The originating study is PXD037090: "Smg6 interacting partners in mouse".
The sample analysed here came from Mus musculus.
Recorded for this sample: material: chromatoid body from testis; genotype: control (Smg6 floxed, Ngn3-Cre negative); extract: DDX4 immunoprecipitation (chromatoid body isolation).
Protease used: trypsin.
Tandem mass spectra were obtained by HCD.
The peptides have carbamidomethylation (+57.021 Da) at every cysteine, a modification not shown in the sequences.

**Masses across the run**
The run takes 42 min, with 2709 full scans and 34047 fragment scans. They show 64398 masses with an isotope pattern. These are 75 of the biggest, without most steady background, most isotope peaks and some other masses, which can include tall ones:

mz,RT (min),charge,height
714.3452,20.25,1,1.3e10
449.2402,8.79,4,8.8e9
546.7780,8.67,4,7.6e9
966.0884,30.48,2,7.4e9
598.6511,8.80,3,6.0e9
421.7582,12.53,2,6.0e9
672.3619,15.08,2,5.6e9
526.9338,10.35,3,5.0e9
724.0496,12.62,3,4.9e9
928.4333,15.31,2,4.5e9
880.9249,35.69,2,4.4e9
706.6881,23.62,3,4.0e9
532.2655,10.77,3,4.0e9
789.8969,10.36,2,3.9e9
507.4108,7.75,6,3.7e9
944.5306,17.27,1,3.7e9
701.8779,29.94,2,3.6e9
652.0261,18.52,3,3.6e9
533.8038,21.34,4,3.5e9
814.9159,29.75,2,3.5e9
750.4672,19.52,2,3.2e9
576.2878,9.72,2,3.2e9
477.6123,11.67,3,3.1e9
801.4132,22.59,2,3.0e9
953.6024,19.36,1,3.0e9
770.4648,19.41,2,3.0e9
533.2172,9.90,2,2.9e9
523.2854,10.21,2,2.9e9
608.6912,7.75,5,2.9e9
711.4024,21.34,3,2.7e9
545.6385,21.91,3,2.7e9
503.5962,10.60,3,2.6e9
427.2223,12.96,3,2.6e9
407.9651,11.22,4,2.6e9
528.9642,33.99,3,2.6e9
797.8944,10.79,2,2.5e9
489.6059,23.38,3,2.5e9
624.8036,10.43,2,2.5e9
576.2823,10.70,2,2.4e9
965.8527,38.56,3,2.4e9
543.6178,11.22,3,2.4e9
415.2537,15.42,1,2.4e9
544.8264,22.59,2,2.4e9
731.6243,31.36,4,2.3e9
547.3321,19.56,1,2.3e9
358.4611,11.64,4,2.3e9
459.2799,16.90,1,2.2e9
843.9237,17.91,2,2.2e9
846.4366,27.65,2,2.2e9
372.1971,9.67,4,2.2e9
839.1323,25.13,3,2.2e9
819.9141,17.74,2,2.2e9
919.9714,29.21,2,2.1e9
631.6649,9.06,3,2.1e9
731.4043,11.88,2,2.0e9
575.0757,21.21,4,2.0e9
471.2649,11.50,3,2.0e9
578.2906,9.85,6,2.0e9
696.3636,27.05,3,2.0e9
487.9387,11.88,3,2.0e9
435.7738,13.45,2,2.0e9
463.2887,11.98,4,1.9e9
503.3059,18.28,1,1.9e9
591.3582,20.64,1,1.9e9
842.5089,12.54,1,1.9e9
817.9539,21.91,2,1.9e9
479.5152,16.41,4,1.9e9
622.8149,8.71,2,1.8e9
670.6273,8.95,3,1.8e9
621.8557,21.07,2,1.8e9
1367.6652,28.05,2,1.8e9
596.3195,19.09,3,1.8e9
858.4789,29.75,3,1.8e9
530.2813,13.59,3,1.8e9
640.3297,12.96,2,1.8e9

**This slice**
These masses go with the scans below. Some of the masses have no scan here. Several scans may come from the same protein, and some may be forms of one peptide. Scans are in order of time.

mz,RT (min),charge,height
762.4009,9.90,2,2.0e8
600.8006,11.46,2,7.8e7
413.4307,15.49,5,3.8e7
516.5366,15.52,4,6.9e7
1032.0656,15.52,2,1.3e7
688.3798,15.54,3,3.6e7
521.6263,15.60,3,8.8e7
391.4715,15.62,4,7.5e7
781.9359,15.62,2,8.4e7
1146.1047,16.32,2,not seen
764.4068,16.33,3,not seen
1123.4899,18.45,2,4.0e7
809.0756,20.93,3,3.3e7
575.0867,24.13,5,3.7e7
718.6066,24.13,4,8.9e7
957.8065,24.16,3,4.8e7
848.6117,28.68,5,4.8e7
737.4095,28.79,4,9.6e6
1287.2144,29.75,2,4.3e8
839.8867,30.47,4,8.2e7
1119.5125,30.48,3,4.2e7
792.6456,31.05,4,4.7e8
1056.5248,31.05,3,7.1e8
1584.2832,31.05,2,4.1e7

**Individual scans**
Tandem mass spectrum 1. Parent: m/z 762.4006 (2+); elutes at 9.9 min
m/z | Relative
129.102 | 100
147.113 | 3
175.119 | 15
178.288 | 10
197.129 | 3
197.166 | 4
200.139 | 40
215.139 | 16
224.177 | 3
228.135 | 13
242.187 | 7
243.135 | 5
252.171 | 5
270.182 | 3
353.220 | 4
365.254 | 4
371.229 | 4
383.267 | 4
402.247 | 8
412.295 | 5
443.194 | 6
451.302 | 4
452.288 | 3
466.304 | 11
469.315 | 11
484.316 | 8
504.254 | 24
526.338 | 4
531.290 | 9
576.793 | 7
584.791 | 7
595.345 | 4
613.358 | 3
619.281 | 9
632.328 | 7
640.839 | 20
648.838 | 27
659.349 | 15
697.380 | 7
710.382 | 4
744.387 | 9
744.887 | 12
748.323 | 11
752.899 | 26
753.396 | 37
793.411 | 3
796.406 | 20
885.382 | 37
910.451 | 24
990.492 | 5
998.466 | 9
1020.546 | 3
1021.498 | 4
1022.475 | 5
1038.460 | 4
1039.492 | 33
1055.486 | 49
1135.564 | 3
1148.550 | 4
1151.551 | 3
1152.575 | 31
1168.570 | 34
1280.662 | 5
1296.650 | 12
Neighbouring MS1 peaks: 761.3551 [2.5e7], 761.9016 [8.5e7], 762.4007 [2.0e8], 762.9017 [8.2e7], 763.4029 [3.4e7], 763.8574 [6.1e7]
Putative IDs:
1. NIKLGIHEDSQNR 99%
From: Heat shock protein HSP 90-alpha (Hsp90aa1, P07901)
Annotation:
* 175.12 = y1+
* 200.14 = a2+
* 228.14 = b2+
* 242.19 = int(IK)
* 412.30 = int(IKLG)
* 443.19 = y7++
* 451.30 = b4-H2O+
* 452.29 = b4-NH3+
* 469.32 = b4+
* 504.25 = y4+
* 526.34 = b5+
* 584.79 = y10++
* 619.28 = y5+
* 648.84 = y11++
* 748.32 = y6+
* 753.40 = precursor-H2O++
* 885.38 = y7+
* 998.47 = y8+
* 1020.55 = b9+
* 1038.46 = y9-NH3+
* 1055.49 = y9+
* 1151.55 = y10-NH3+
* 1168.57 = y10+

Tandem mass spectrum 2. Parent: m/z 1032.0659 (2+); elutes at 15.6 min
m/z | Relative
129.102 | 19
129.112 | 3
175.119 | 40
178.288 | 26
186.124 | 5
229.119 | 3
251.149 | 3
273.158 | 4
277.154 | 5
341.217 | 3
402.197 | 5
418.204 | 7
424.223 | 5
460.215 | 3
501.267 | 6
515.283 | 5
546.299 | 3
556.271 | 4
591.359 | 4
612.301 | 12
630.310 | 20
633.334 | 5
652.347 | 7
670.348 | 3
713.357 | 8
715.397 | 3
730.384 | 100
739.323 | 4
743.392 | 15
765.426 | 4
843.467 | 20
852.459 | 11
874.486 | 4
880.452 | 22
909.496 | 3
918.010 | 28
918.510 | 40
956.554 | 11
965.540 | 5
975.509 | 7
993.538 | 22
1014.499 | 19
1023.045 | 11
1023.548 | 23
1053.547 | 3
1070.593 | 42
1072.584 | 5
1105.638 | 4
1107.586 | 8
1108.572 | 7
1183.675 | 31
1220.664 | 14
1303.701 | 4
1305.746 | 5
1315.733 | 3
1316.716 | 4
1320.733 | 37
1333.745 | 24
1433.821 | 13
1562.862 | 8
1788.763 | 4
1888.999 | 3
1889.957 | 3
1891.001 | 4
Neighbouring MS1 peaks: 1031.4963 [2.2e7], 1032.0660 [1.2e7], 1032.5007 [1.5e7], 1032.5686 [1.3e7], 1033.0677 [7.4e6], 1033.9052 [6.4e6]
Putative IDs:
1. LDSGKELHINLIPSKQDR 99%
From: Heat shock protein HSP 90-alpha (Hsp90aa1, P07901)
Annotation:
* 129.11 = Imm-R
* 175.12 = y1+
* 186.12 = int(GK)
* 229.12 = b2+
* 251.15 = int(LH)
* 341.22 = int(INL)
* 402.20 = int(SGKE)
* 418.20 = y3+
* 501.27 = b5+
* 546.30 = y4+
* 556.27 = int(PSKQD)
* 612.30 = b6-H2O+
* 630.31 = b6+
* 633.33 = y5+
* 713.36 = y6-NH3+
* 715.40 = a7+
* 730.38 = y6+
* 743.39 = b7+
* 843.47 = y7+
* 852.46 = a8+
* 874.49 = y15++
* 880.45 = b8+
* 909.50 = y16-NH3++
* 918.01 = y16++
* 918.51 = y16++ isotope
* 956.55 = y8+
* 965.54 = a9+
* 993.54 = b9+
* 1023.55 = precursor-NH3++
* 1070.59 = y9+
* 1107.59 = b10+
* 1183.68 = y10+
* 1220.66 = b11+
* 1303.70 = y11-NH3+
* 1305.75 = a12+
* 1315.73 = b12-H2O+
* 1316.72 = b12-NH3+
* 1320.73 = y11+
* 1333.75 = b12+
* 1433.82 = y12+
* 1562.86 = y13+
* 1889.00 = b17+

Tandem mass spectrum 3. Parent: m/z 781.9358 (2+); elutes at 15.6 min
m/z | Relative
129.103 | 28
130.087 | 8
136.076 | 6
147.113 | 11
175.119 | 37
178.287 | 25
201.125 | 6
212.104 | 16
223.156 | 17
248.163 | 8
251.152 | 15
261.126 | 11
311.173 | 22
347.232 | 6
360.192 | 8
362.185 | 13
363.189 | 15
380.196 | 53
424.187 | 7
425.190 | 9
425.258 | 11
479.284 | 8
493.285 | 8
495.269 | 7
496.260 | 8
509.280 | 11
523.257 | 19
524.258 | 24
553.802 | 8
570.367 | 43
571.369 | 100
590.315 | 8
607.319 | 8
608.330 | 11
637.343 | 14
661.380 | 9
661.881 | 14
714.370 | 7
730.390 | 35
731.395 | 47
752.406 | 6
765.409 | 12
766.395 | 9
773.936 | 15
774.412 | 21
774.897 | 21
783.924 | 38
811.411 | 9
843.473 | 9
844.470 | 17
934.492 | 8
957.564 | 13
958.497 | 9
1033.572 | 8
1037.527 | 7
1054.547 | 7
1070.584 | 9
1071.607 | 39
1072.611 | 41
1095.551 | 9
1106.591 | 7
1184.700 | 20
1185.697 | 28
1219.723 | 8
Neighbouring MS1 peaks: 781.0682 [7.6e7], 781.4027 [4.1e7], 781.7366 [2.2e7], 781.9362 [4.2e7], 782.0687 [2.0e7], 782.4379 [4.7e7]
Relative to scan 2, this peptide measures about 500.26 Da lighter. The peaks in common include scan 2's y1+, y6+, y7+ and y9+. Shifted by that mass: scan 2's b8+ to 380.20 (b3+ here), b9+ to 493.29 (b4+ here), b10+ to 607.32 (b5+ here).
Putative IDs:
1. ELHINLIPSKQDR 98%
From: Heat shock protein HSP 90-alpha (Hsp90aa1, P07901)
Annotation:
* 175.12 = y1+
* 362.19 = b3-H2O+
* 380.20 = b3+
* 493.29 = b4+
* 509.28 = b9++
* 607.32 = b5+
* 730.39 = y6+
* 843.47 = y7+
* 1070.58 = y9+

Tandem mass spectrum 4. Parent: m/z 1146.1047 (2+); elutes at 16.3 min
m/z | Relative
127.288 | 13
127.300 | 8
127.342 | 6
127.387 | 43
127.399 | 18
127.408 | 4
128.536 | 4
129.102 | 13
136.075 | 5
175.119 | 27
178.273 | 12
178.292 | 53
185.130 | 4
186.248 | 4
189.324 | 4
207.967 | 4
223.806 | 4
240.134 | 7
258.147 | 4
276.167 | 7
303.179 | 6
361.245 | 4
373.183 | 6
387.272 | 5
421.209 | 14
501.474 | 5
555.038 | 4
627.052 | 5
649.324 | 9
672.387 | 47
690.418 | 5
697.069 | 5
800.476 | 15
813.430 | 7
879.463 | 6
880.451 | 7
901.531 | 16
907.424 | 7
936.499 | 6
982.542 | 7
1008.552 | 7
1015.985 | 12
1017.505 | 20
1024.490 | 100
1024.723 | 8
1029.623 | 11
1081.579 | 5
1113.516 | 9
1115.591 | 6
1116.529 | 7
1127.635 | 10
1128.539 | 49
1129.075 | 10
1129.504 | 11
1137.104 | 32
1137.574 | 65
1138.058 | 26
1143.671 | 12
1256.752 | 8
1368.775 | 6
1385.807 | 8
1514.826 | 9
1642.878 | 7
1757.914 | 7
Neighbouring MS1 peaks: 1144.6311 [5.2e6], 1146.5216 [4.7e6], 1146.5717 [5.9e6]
Putative IDs:
1. EKYIDQEELNKTKPIWTR 99%
From: Heat shock protein HSP 90-alpha (Hsp90aa1, P07901) (or a close relative)
Annotation:
* 136.08 = Imm-Y
* 175.12 = y1+
* 240.13 = b2-H2O+
* 258.15 = b2+
* 276.17 = y2+
* 421.21 = b3+
* 649.32 = b5+
* 672.39 = y5+
* 800.48 = y6+
* 813.43 = y13-NH3++
* 879.46 = y14++
* 901.53 = y7+
* 1029.62 = y8+
* 1081.58 = y17++
* 1137.10 = precursor-H2O++
* 1137.57 = precursor-NH3++
* 1143.67 = y9+
* 1256.75 = y10+
* 1368.78 = y11-NH3+
* 1385.81 = y11+
* 1514.83 = y12+
* 1642.88 = y13+
* 1757.91 = y14+

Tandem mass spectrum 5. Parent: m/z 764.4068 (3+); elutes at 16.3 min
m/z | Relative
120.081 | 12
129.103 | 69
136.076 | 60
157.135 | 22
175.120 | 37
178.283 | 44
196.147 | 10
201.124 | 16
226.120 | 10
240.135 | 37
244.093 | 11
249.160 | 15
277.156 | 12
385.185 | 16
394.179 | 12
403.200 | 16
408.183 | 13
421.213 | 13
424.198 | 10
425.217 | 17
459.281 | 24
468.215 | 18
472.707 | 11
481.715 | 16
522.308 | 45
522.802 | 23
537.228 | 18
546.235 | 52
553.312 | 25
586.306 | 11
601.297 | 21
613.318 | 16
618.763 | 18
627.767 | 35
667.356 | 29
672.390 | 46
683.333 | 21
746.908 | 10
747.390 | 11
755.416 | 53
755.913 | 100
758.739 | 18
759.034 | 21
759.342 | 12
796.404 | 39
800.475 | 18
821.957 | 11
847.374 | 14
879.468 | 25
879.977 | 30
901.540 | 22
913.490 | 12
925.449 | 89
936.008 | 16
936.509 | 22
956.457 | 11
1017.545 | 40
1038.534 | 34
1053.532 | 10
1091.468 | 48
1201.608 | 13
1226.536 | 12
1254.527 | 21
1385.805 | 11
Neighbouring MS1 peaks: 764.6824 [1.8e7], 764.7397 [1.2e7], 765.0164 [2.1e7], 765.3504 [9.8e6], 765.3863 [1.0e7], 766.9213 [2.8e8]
Same neutral mass as scan 4, at another charge and at about the same time. The peaks in common include scan 4's b3+, y1+, y5+, y6+, y7+, y11+ and y14++.
Putative IDs:
1. EKYIDQEELNKTKPIWTR 99%
From: Heat shock protein HSP 90-alpha (Hsp90aa1, P07901) (or a close relative)
Annotation:
* 136.08 = Imm-Y
* 175.12 = y1+
* 240.14 = b2-H2O+
* 403.20 = b3-H2O+
* 421.21 = b3+
* 672.39 = y5+
* 758.74 = precursor-NH3+++
* 800.48 = y6+
* 821.96 = y13++
* 879.47 = y14++
* 879.98 = y14++ isotope
* 901.54 = y7+
* 936.01 = y15++
* 936.51 = y15++ isotope
* 1017.55 = y16++
* 1385.81 = y11+
Probably co-isolated: EDHGRGYFEYIEENKYSR/3 at m/z 764.68, with y3+ 425.22, y4+ 553.31, y5+ 667.36, y6+ 796.40, y7+ 925.45, y8+ 1038.53, b9+ 1091.47, b10+ 1254.53

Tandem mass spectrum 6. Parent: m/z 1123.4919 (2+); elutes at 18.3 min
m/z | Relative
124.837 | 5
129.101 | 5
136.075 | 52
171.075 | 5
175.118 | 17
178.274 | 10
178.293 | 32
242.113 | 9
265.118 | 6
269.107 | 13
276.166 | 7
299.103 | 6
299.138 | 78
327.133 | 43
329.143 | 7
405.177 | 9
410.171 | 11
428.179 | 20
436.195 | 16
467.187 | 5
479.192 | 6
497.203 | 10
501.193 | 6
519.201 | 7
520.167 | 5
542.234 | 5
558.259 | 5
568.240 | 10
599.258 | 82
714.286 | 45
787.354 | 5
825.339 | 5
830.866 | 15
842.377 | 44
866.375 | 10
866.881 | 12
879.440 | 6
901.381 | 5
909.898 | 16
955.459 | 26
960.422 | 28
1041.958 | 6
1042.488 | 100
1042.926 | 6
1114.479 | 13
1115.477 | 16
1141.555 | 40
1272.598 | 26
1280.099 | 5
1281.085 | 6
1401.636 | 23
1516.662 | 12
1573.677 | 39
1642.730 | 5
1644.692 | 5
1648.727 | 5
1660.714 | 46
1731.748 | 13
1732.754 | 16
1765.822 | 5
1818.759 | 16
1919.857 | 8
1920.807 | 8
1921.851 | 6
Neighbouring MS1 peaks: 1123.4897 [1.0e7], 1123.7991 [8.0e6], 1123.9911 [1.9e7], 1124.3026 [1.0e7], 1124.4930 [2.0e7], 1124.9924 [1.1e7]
Putative IDs:
1. YYTSASGDEMVSLKDYCTR 99%
From: Heat shock protein HSP 90-alpha (Hsp90aa1, P07901)
Annotation:
* 136.08 = Imm-Y
* 175.12 = y1+
* 265.12 = int(YT)
* 276.17 = y2+
* 299.14 = a2+
* 327.13 = b2+
* 410.17 = b3-H2O+
* 428.18 = b3+
* 436.20 = y3+
* 497.20 = b4-H2O+
* 568.24 = b5-H2O+
* 599.26 = y4+
* 714.29 = y5+
* 787.35 = y13++
* 825.34 = y6-NH3+
* 830.87 = y14++
* 842.38 = y6+
* 866.38 = y15++
* 866.88 = y15++ isotope
* 901.38 = y16-NH3++
* 909.90 = y16++
* 955.46 = y7+
* 960.42 = y17++
* 1041.96 = y18++
* 1042.49 = y8+
* 1114.48 = precursor-H2O++
* 1141.56 = y9+
* 1272.60 = y10+
* 1401.64 = y11+
* 1516.66 = y12+
* 1573.68 = y13+
* 1642.73 = y14-H2O+
* 1660.71 = y14+
* 1731.75 = y15+
* 1732.75 = y15+ isotope
* 1818.76 = y16+
* 1919.86 = y17+

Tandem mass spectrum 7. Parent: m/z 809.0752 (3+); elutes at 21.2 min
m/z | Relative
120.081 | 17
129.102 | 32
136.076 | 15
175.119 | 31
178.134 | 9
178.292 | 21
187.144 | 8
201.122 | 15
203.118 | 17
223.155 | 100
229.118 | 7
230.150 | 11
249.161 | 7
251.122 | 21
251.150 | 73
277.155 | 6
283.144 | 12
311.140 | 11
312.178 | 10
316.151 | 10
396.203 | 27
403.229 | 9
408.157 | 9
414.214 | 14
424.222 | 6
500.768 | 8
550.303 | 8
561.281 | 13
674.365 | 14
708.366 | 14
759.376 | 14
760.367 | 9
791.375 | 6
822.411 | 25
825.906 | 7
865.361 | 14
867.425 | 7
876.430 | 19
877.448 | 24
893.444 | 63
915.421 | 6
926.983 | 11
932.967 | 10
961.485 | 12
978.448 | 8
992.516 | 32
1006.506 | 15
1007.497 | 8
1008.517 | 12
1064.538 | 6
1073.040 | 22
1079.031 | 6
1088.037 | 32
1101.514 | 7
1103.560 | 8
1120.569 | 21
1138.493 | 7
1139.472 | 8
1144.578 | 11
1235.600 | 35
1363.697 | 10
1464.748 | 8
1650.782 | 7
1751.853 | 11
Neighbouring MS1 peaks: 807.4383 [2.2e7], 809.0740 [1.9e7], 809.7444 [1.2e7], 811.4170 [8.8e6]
Putative IDs:
1. HIYFITGETKDQVANSAFVER 99%
From: Heat shock protein HSP 90-alpha (Hsp90aa1, P07901)
Annotation:
* 120.08 = Imm-F
* 136.08 = Imm-Y
* 175.12 = y1+
* 201.12 = int(VE-CO)
* 223.16 = a2+
* 229.12 = int(VE)
* 230.15 = int(TK)
* 249.16 = int(IY-CO)
* 251.15 = b2+
* 277.16 = int(IY)
* 283.14 = int(YF-CO)
* 311.14 = int(YF)
* 396.20 = b3-H2O+
* 403.23 = y3+
* 414.21 = b3+
* 424.22 = int(IYF)
* 550.30 = y4+
* 561.28 = b4+
* 674.37 = b5+
* 708.37 = y6+
* 822.41 = y7+
* 825.91 = y15++
* 867.43 = y16-H2O++
* 876.43 = y16++
* 893.44 = y8+
* 932.97 = y17++
* 961.49 = b8+
* 992.52 = y9+
* 1006.51 = y18++
* 1079.03 = y19-H2O++
* 1088.04 = y19++
* 1120.57 = y10+
* 1144.58 = y20++
* 1235.60 = y11+
* 1363.70 = y12+
* 1464.75 = y13+
* 1751.85 = y16+

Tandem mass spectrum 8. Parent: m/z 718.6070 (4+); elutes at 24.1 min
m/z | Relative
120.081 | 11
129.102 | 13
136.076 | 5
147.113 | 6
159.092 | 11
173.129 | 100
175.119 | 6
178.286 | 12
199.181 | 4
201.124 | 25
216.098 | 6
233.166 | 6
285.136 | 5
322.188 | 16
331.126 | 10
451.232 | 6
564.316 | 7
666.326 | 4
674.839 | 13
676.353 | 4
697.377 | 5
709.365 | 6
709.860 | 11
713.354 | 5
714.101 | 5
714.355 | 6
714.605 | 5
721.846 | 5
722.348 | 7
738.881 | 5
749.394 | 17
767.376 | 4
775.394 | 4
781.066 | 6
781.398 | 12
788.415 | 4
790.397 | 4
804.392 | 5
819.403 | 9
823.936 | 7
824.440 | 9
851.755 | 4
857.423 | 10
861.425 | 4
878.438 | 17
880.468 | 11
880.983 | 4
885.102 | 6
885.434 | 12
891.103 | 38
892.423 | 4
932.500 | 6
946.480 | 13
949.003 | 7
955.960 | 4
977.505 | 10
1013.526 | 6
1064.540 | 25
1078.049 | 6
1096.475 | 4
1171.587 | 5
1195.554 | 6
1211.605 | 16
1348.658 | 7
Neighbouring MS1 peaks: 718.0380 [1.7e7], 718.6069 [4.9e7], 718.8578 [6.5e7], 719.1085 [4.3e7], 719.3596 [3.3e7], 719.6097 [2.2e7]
Putative IDs:
1. SLTNDWEEHLAVKHFSVEGQLEFR 99%
From: Heat shock protein HSP 90-alpha (Hsp90aa1, P07901)
Annotation:
* 120.08 = Imm-F
* 159.09 = Imm-W
* 173.13 = a2+
* 175.12 = y1+
* 201.12 = b2+
* 216.10 = int(TN)
* 285.14 = int(HF)
* 322.19 = y2+
* 331.13 = int(TND)
* 451.23 = y3+
* 564.32 = y4+
* 666.33 = y11-NH3++
* 674.84 = y11++
* 714.10 = precursor-H2O++++
* 714.36 = precursor-NH3++++
* 714.61 = precursor-NH3++++ isotope
* 738.88 = y12++
* 749.39 = y6+
* 781.07 = y19+++
* 781.40 = y19+++ isotope
* 788.42 = y13++
* 819.40 = y20+++
* 823.94 = y14++
* 824.44 = y14++ isotope
* 857.42 = y21+++
* 878.44 = y7+
* 880.47 = y15++
* 891.10 = y22+++
* 949.00 = y16++
* 977.51 = y8+
* 1013.53 = y17++
* 1064.54 = y9+
* 1078.05 = y18++
* 1211.61 = y10+
* 1348.66 = y11+

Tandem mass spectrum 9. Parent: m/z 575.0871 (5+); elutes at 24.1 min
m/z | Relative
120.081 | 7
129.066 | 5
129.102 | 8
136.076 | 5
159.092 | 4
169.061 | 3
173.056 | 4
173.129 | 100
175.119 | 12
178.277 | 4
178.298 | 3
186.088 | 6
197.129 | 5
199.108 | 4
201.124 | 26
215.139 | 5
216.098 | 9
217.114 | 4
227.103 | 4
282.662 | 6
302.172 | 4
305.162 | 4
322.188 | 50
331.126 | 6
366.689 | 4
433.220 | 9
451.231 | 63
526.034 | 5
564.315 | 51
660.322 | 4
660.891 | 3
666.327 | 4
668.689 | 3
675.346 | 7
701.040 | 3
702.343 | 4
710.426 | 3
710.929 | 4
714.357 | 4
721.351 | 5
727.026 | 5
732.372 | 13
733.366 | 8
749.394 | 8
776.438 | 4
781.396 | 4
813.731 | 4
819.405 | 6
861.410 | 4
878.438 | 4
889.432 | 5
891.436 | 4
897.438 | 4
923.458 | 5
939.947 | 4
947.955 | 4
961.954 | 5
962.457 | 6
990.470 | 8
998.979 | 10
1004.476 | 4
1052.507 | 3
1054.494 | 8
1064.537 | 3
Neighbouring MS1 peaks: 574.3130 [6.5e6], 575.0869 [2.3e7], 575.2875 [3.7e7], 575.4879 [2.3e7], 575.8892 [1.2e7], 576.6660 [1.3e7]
Same neutral mass as scan 8, in a different charge state and at about the same time. Recurring here: scan 8's y1+, y2+, y3+, y4+, y6+, y7+, y9+ and y20+++.
Putative IDs:
1. SLTNDWEEHLAVKHFSVEGQLEFR 90%
From: Heat shock protein HSP 90-alpha (Hsp90aa1, P07901)
Annotation:
* 120.08 = Imm-F
* 159.09 = Imm-W
* 173.13 = a2+
* 175.12 = y1+
* 186.09 = int(GQ)
* 197.13 = int(LT-H2O)
* 201.12 = b2+
* 215.14 = int(LT)
* 216.10 = int(TN)
* 217.11 = y3-H2O++
* 282.66 = y4++
* 302.17 = b3+
* 305.16 = y2-NH3+
* 322.19 = y2+
* 331.13 = int(TND)
* 366.69 = y6-NH3++
* 433.22 = y3-H2O+
* 451.23 = y3+
* 564.32 = y4+
* 666.33 = y11-NH3++
* 675.35 = y5-NH3+
* 732.37 = y6-NH3+
* 749.39 = y6+
* 819.41 = y20+++
* 861.41 = y7-NH3+
* 878.44 = y7+
* 947.96 = b16++
* 1064.54 = y9+

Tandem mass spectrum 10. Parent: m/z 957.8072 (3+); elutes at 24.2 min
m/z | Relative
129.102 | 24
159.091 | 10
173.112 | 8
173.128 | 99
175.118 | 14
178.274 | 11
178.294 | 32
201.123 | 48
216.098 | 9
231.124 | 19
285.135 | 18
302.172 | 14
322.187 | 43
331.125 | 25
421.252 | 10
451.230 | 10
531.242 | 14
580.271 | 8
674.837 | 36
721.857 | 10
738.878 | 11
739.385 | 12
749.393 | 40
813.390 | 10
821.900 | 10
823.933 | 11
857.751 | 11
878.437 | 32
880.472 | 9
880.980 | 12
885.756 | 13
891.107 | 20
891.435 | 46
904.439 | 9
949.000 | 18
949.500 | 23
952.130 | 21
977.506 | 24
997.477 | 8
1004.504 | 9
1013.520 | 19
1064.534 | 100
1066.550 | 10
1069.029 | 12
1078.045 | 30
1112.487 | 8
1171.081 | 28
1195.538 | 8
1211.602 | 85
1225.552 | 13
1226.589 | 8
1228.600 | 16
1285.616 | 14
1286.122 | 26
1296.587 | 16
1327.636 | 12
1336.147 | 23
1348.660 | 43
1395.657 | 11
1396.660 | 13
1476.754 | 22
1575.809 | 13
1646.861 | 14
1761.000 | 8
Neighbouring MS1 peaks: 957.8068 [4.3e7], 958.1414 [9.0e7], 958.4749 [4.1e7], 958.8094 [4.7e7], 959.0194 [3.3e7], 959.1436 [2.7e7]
Same neutral mass as scan 9, at another charge and at about the same time. Shared peaks include that scan's b2+, b3+, y1+, y2+, y3+, y6+, y7+ and y9+.
Putative IDs:
1. SLTNDWEEHLAVKHFSVEGQLEFR 99%
From: Heat shock protein HSP 90-alpha (Hsp90aa1, P07901)
Annotation:
* 159.09 = Imm-W
* 173.13 = a2+
* 175.12 = y1+
* 201.12 = b2+
* 216.10 = int(TN)
* 285.14 = int(HF)
* 302.17 = b3+
* 322.19 = y2+
* 331.13 = int(TND)
* 421.25 = int(HLAV)
* 451.23 = y3+
* 531.24 = b5+
* 674.84 = y11++
* 738.88 = y12++
* 739.39 = y12++ isotope
* 749.39 = y6+
* 821.90 = b14-H2O++
* 823.93 = y14++
* 878.44 = y7+
* 880.47 = y15++
* 880.98 = y15++ isotope
* 904.44 = b15++
* 949.00 = y16++
* 949.50 = y16++ isotope
* 952.13 = precursor-NH3+++
* 977.51 = y8+
* 997.48 = b17++
* 1004.50 = y17-H2O++
* 1013.52 = y17++
* 1064.53 = y9+
* 1069.03 = y18-H2O++
* 1078.05 = y18++
* 1171.08 = y19++
* 1211.60 = y10+
* 1225.55 = b10+
* 1228.60 = y20++
* 1285.62 = y21++
* 1286.12 = y21++ isotope
* 1296.59 = b11+
* 1327.64 = y22-NH3++
* 1336.15 = y22++
* 1348.66 = y11+
* 1395.66 = b12+
* 1396.66 = b12+ isotope
* 1476.75 = y12+
* 1575.81 = y13+
* 1646.86 = y14+

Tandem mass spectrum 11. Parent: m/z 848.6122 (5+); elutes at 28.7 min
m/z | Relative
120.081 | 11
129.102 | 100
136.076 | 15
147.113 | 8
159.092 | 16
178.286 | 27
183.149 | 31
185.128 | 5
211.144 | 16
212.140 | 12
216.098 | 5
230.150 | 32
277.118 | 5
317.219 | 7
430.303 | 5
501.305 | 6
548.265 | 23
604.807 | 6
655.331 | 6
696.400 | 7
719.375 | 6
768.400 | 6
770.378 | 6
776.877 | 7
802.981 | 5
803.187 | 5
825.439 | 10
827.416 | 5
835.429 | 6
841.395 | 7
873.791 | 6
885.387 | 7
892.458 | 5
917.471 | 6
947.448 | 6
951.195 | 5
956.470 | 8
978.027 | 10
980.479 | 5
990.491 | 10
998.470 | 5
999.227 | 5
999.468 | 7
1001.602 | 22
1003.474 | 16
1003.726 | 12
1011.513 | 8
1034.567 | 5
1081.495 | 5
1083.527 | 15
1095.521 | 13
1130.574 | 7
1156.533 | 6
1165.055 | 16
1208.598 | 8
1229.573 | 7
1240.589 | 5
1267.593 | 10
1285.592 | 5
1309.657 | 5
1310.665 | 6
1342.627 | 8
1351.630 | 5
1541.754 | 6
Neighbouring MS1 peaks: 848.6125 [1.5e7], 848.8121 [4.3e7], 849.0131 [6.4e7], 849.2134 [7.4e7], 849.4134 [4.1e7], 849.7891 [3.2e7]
Putative IDs:
1. TKPIWTRNPDDITNEEYGEFYKSLTNDWEEHLAVK 90%
From: Heat shock protein HSP 90-alpha (Hsp90aa1, P07901)
Annotation:
* 120.08 = Imm-F
* 129.10 = y1-H2O+
* 136.08 = Imm-Y
* 147.11 = y1+
* 159.09 = Imm-W
* 212.14 = b2-H2O+
* 230.15 = b2+
* 317.22 = y3+
* 430.30 = y4+
* 696.40 = y6+
* 719.38 = b12++
* 825.44 = y7+
* 835.43 = y14++
* 947.45 = b16-NH3++
* 990.49 = y16++
* 1011.51 = y8+
* 1081.50 = y27+++
* 1083.53 = y18++
* 1156.53 = y19-NH3++
* 1165.06 = y19++
* 1229.57 = y20++
* 1240.59 = y10+
* 1285.59 = b21++
* 1541.75 = y13+

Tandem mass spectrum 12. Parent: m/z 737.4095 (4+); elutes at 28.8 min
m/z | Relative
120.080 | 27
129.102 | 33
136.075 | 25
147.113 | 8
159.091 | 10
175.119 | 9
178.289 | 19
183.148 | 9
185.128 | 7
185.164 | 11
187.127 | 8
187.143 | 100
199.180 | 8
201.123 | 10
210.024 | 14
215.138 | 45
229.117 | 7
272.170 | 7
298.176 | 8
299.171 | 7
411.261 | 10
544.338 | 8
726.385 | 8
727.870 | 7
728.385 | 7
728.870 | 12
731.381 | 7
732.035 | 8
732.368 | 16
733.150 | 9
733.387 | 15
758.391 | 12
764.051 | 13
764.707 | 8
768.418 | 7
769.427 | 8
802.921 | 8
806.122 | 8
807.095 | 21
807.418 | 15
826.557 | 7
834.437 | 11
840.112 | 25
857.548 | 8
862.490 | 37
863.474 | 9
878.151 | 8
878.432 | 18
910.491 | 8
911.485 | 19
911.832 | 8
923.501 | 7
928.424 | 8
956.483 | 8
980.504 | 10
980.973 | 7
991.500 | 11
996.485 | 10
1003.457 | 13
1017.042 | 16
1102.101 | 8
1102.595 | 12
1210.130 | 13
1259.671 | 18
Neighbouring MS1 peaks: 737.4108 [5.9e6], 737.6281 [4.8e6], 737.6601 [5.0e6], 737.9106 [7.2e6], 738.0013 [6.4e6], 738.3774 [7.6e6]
Putative IDs:
1. TLTIVDTGIGMTKADLINNLGTIAKSGTK 45%
2. TLTLVDTGIGMTKADLINNLGTIAKSGTK 45%
These differ only by I and L, which have the same mass.
From: Heat shock protein HSP 90-alpha (Hsp90aa1, P07901) (or a close relative)
Annotation, taking the likeliest candidate:
* 129.10 = y1-H2O+
* 147.11 = y1+
* 185.13 = int(IA)
* 187.14 = a2+
* 201.12 = int(DL-CO)
* 215.14 = b2+
* 229.12 = int(DL)
* 298.18 = b3-H2O+
* 411.26 = b4-H2O+
* 726.39 = b7-H2O+
* 733.15 = precursor-NH3++++
* 807.10 = y24+++
* 807.42 = b16-NH3++
* 840.11 = y25+++
* 862.49 = y9+
* 863.47 = b17-H2O++
* 911.49 = y27+++
* 1017.04 = y20++
* 1102.10 = y22++
* 1102.60 = b11+
* 1210.13 = y24++
* 1259.67 = y25++

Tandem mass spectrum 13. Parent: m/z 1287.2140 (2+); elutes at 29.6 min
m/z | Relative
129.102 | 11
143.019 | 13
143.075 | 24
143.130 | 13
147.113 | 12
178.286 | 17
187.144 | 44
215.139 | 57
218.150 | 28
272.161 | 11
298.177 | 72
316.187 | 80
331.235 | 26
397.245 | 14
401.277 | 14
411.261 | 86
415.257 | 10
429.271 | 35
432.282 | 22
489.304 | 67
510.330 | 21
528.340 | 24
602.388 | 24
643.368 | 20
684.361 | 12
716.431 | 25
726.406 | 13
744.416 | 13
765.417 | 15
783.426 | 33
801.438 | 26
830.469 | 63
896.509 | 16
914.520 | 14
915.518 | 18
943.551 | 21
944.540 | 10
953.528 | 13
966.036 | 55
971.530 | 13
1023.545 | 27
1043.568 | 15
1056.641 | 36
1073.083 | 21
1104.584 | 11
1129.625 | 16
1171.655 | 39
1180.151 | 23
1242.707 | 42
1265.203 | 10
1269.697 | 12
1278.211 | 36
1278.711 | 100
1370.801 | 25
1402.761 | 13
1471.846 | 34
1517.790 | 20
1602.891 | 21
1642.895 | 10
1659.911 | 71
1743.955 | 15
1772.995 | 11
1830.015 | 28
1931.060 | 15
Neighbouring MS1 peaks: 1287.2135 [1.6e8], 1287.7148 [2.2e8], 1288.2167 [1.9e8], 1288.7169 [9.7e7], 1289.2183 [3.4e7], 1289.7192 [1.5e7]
Putative IDs:
1. TLTIVDTGIGMTKADLINNLGTIAK 50%
2. TLTLVDTGIGMTKADLINNLGTIAK 50%
These differ only by I and L, which have the same mass.
From: Heat shock protein HSP 90-alpha (Hsp90aa1, P07901) (or a close relative)
Annotation, taking the likeliest candidate:
* 129.10 = y1-H2O+
* 147.11 = y1+
* 187.14 = a2+
* 215.14 = b2+
* 218.15 = y2+
* 272.16 = int(TGI)
* 298.18 = b3-H2O+
* 316.19 = b3+
* 331.24 = y3+
* 401.28 = a4+
* 411.26 = b4-H2O+
* 415.26 = y4-NH3+
* 429.27 = b4+
* 432.28 = y4+
* 489.30 = y5+
* 510.33 = b5-H2O+
* 528.34 = b5+
* 602.39 = y6+
* 643.37 = b6+
* 716.43 = y7+
* 726.41 = b7-H2O+
* 744.42 = b7+
* 783.43 = b8-H2O+
* 801.44 = b8+
* 830.47 = y8+
* 896.51 = b9-H2O+
* 914.52 = b9+
* 915.52 = y18++
* 943.55 = y9+
* 953.53 = b10-H2O+
* 966.04 = y19++
* 1023.55 = y20++
* 1056.64 = y10+
* 1073.08 = y21++
* 1129.63 = y22++
* 1180.15 = y23++
* 1242.71 = y12+
* 1278.21 = precursor-H2O++
* 1278.71 = precursor-NH3++
* 1370.80 = y13+
* 1402.76 = b14+
* 1471.85 = y14+
* 1517.79 = b15+
* 1602.89 = y15+
* 1642.90 = y16-NH3+
* 1659.91 = y16+
* 1743.96 = b17+
* 1773.00 = y17+
* 1830.02 = y18+
* 1931.06 = y19+

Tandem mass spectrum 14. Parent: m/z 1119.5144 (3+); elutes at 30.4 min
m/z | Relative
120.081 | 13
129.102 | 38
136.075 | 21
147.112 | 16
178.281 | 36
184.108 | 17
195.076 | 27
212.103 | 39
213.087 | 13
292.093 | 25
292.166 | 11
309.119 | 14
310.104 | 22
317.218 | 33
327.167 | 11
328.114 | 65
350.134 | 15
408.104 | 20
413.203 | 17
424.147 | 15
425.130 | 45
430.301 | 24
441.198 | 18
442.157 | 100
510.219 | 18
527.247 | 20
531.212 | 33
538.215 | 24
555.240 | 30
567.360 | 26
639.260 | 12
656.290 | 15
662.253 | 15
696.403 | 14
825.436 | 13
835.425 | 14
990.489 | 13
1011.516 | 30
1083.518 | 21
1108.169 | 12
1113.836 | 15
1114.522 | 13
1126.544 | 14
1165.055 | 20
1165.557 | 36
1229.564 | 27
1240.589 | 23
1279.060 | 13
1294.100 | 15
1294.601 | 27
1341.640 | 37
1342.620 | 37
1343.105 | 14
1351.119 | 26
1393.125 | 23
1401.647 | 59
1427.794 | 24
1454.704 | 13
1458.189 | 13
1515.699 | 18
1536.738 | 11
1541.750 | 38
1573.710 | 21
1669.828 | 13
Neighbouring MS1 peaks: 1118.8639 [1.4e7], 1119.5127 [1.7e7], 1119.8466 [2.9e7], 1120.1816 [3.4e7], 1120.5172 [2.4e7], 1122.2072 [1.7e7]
Compared with scan 11, this peptide measures about 882.50 Da lighter. Shared peaks include scan 11's y8+, y10+, y13+, y14++, y16++, y18++, y19++ and y20++.
Putative IDs:
1. NPDDITNEEYGEFYKSLTNDWEEHLAVK 99%
From: Heat shock protein HSP 90-alpha (Hsp90aa1, P07901)
Annotation:
* 120.08 = Imm-F
* 129.10 = y1-H2O+
* 136.08 = Imm-Y
* 147.11 = y1+
* 184.11 = a2+
* 195.08 = b2-NH3+
* 212.10 = b2+
* 213.09 = int(PD)
* 292.17 = int(YK)
* 309.12 = b3-H2O+
* 310.10 = b3-NH3+
* 317.22 = y3+
* 328.11 = int(PDD)
* 350.13 = int(EYG)
* 424.15 = b4-H2O+
* 425.13 = b4-NH3+
* 430.30 = y4+
* 441.20 = int(PDDI)
* 442.16 = b4+
* 527.25 = a5+
* 538.22 = b5-NH3+
* 555.24 = b5+
* 567.36 = y5+
* 639.26 = b6-NH3+
* 656.29 = b6+
* 696.40 = y6+
* 825.44 = y7+
* 835.43 = y14++
* 990.49 = y16++
* 1011.52 = y8+
* 1083.52 = y18++
* 1113.84 = precursor-NH3+++
* 1126.54 = y9+
* 1165.06 = y19++
* 1165.56 = y19++ isotope
* 1229.56 = y20++
* 1240.59 = y10+
* 1294.10 = y21++
* 1294.60 = y21++ isotope
* 1341.64 = y11+
* 1342.62 = y22-NH3++
* 1351.12 = y22++
* 1393.13 = y23-NH3++
* 1401.65 = y23++
* 1454.70 = y12+
* 1458.19 = y24++
* 1515.70 = y25++
* 1541.75 = y13+
* 1669.83 = y14+

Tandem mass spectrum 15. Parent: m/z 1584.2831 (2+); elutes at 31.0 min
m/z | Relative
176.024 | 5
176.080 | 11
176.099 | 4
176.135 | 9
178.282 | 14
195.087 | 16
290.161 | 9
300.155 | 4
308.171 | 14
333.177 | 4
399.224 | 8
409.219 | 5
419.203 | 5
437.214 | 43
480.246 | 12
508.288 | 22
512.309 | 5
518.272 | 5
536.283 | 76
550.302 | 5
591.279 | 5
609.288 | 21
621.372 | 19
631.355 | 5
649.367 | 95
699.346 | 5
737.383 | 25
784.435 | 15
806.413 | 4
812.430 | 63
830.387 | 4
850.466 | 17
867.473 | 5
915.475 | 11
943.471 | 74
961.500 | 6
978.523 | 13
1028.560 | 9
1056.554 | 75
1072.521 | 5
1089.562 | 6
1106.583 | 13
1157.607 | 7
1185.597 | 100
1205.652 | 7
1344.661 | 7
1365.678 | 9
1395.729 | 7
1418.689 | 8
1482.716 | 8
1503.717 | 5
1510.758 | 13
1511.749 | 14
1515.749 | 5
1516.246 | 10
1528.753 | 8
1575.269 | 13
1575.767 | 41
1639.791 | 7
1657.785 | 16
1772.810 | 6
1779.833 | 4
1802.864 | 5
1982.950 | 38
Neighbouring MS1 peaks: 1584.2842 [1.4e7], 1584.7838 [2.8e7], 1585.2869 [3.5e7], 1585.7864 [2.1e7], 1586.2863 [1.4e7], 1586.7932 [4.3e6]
Putative IDs:
1. HGLEVIYMIEPIDEYCVQQLKEFEGK 90%
From: Heat shock protein HSP 90-alpha (Hsp90aa1, P07901)
Annotation:
* 195.09 = b2+
* 290.16 = b3-H2O+
* 300.16 = int(GLE)
* 308.17 = b3+
* 333.18 = y3+
* 399.22 = int(GLEV)
* 409.22 = a4+
* 419.20 = b4-H2O+
* 437.21 = b4+
* 480.25 = y4+
* 508.29 = a5+
* 518.27 = b5-H2O+
* 536.28 = b5+
* 591.28 = y5-H2O+
* 609.29 = y5+
* 621.37 = a6+
* 631.36 = b6-H2O+
* 649.37 = b6+
* 737.38 = y6+
* 784.44 = a7+
* 812.43 = b7+
* 850.47 = y7+
* 915.48 = a8+
* 943.47 = b8+
* 961.50 = y8-NH3+
* 978.52 = y8+
* 1028.56 = a9+
* 1056.55 = b9+
* 1089.56 = y9-NH3+
* 1106.58 = y9+
* 1157.61 = a10+
* 1185.60 = b10+
* 1205.65 = y10+
* 1344.66 = b22++
* 1365.68 = y11+
* 1395.73 = b12+
* 1482.72 = b24++
* 1510.76 = b13+
* 1511.75 = b13+ isotope
* 1515.75 = y25++
* 1516.25 = y25++ isotope
* 1528.75 = y12+
* 1575.27 = precursor-H2O++
* 1575.77 = precursor-NH3++
* 1639.79 = b14+
* 1657.79 = y13+
* 1772.81 = y14+
* 1802.86 = b15+
* 1982.95 = y16+

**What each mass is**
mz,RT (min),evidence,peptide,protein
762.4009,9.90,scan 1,NIKLGIHEDSQNR,Hsp90aa1
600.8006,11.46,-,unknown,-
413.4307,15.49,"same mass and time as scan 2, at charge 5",LDSGKELHINLIPSKQDR,Hsp90aa1
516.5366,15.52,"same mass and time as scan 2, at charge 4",LDSGKELHINLIPSKQDR,Hsp90aa1
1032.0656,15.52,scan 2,LDSGKELHINLIPSKQDR,Hsp90aa1
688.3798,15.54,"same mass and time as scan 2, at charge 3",LDSGKELHINLIPSKQDR,Hsp90aa1
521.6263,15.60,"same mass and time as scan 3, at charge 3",ELHINLIPSKQDR,Hsp90aa1
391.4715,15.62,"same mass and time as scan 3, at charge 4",ELHINLIPSKQDR,Hsp90aa1
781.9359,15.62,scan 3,ELHINLIPSKQDR,Hsp90aa1
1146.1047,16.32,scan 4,EKYIDQEELNKTKPIWTR,Hsp90aa1 (or a close relative)
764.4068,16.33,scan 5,EKYIDQEELNKTKPIWTR,Hsp90aa1 (or a close relative)
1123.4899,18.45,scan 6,YYTSASGDEMVSLKDYCTR,Hsp90aa1
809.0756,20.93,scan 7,HIYFITGETKDQVANSAFVER,Hsp90aa1
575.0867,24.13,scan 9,SLTNDWEEHLAVKHFSVEGQLEFR,Hsp90aa1
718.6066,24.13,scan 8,SLTNDWEEHLAVKHFSVEGQLEFR,Hsp90aa1
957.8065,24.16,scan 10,SLTNDWEEHLAVKHFSVEGQLEFR,Hsp90aa1
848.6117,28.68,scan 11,TKPIWTRNPDDITNEEYGEFYKSLTNDWEEHLAVK,Hsp90aa1
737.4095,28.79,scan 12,TLTIVDTGIGMTKADLINNLGTIAKSGTK (I or L uncertain),Hsp90aa1 (or a close relative)
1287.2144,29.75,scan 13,TLTIVDTGIGMTKADLINNLGTIAK (I or L uncertain),Hsp90aa1 (or a close relative)
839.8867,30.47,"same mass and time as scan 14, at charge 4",NPDDITNEEYGEFYKSLTNDWEEHLAVK,Hsp90aa1
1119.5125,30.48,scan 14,NPDDITNEEYGEFYKSLTNDWEEHLAVK,Hsp90aa1
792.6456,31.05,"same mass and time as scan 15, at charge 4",HGLEVIYMIEPIDEYCVQQLKEFEGK,Hsp90aa1
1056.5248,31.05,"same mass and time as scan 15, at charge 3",HGLEVIYMIEPIDEYCVQQLKEFEGK,Hsp90aa1
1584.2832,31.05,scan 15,HGLEVIYMIEPIDEYCVQQLKEFEGK,Hsp90aa1

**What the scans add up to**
- Scans 1, 2, 3, 4, 5, 6, 7, 8, 9, 10, 11, 12, 13, 14 and 15: 12 peptides of Heat shock protein HSP 90-alpha (Hsp90aa1, P07901). These scans cover residues 70-116, 283-339, 445-457, 466-484, 491-511 and 515-540 of its 733 residues. 3 of the peptides could also come from a close relative.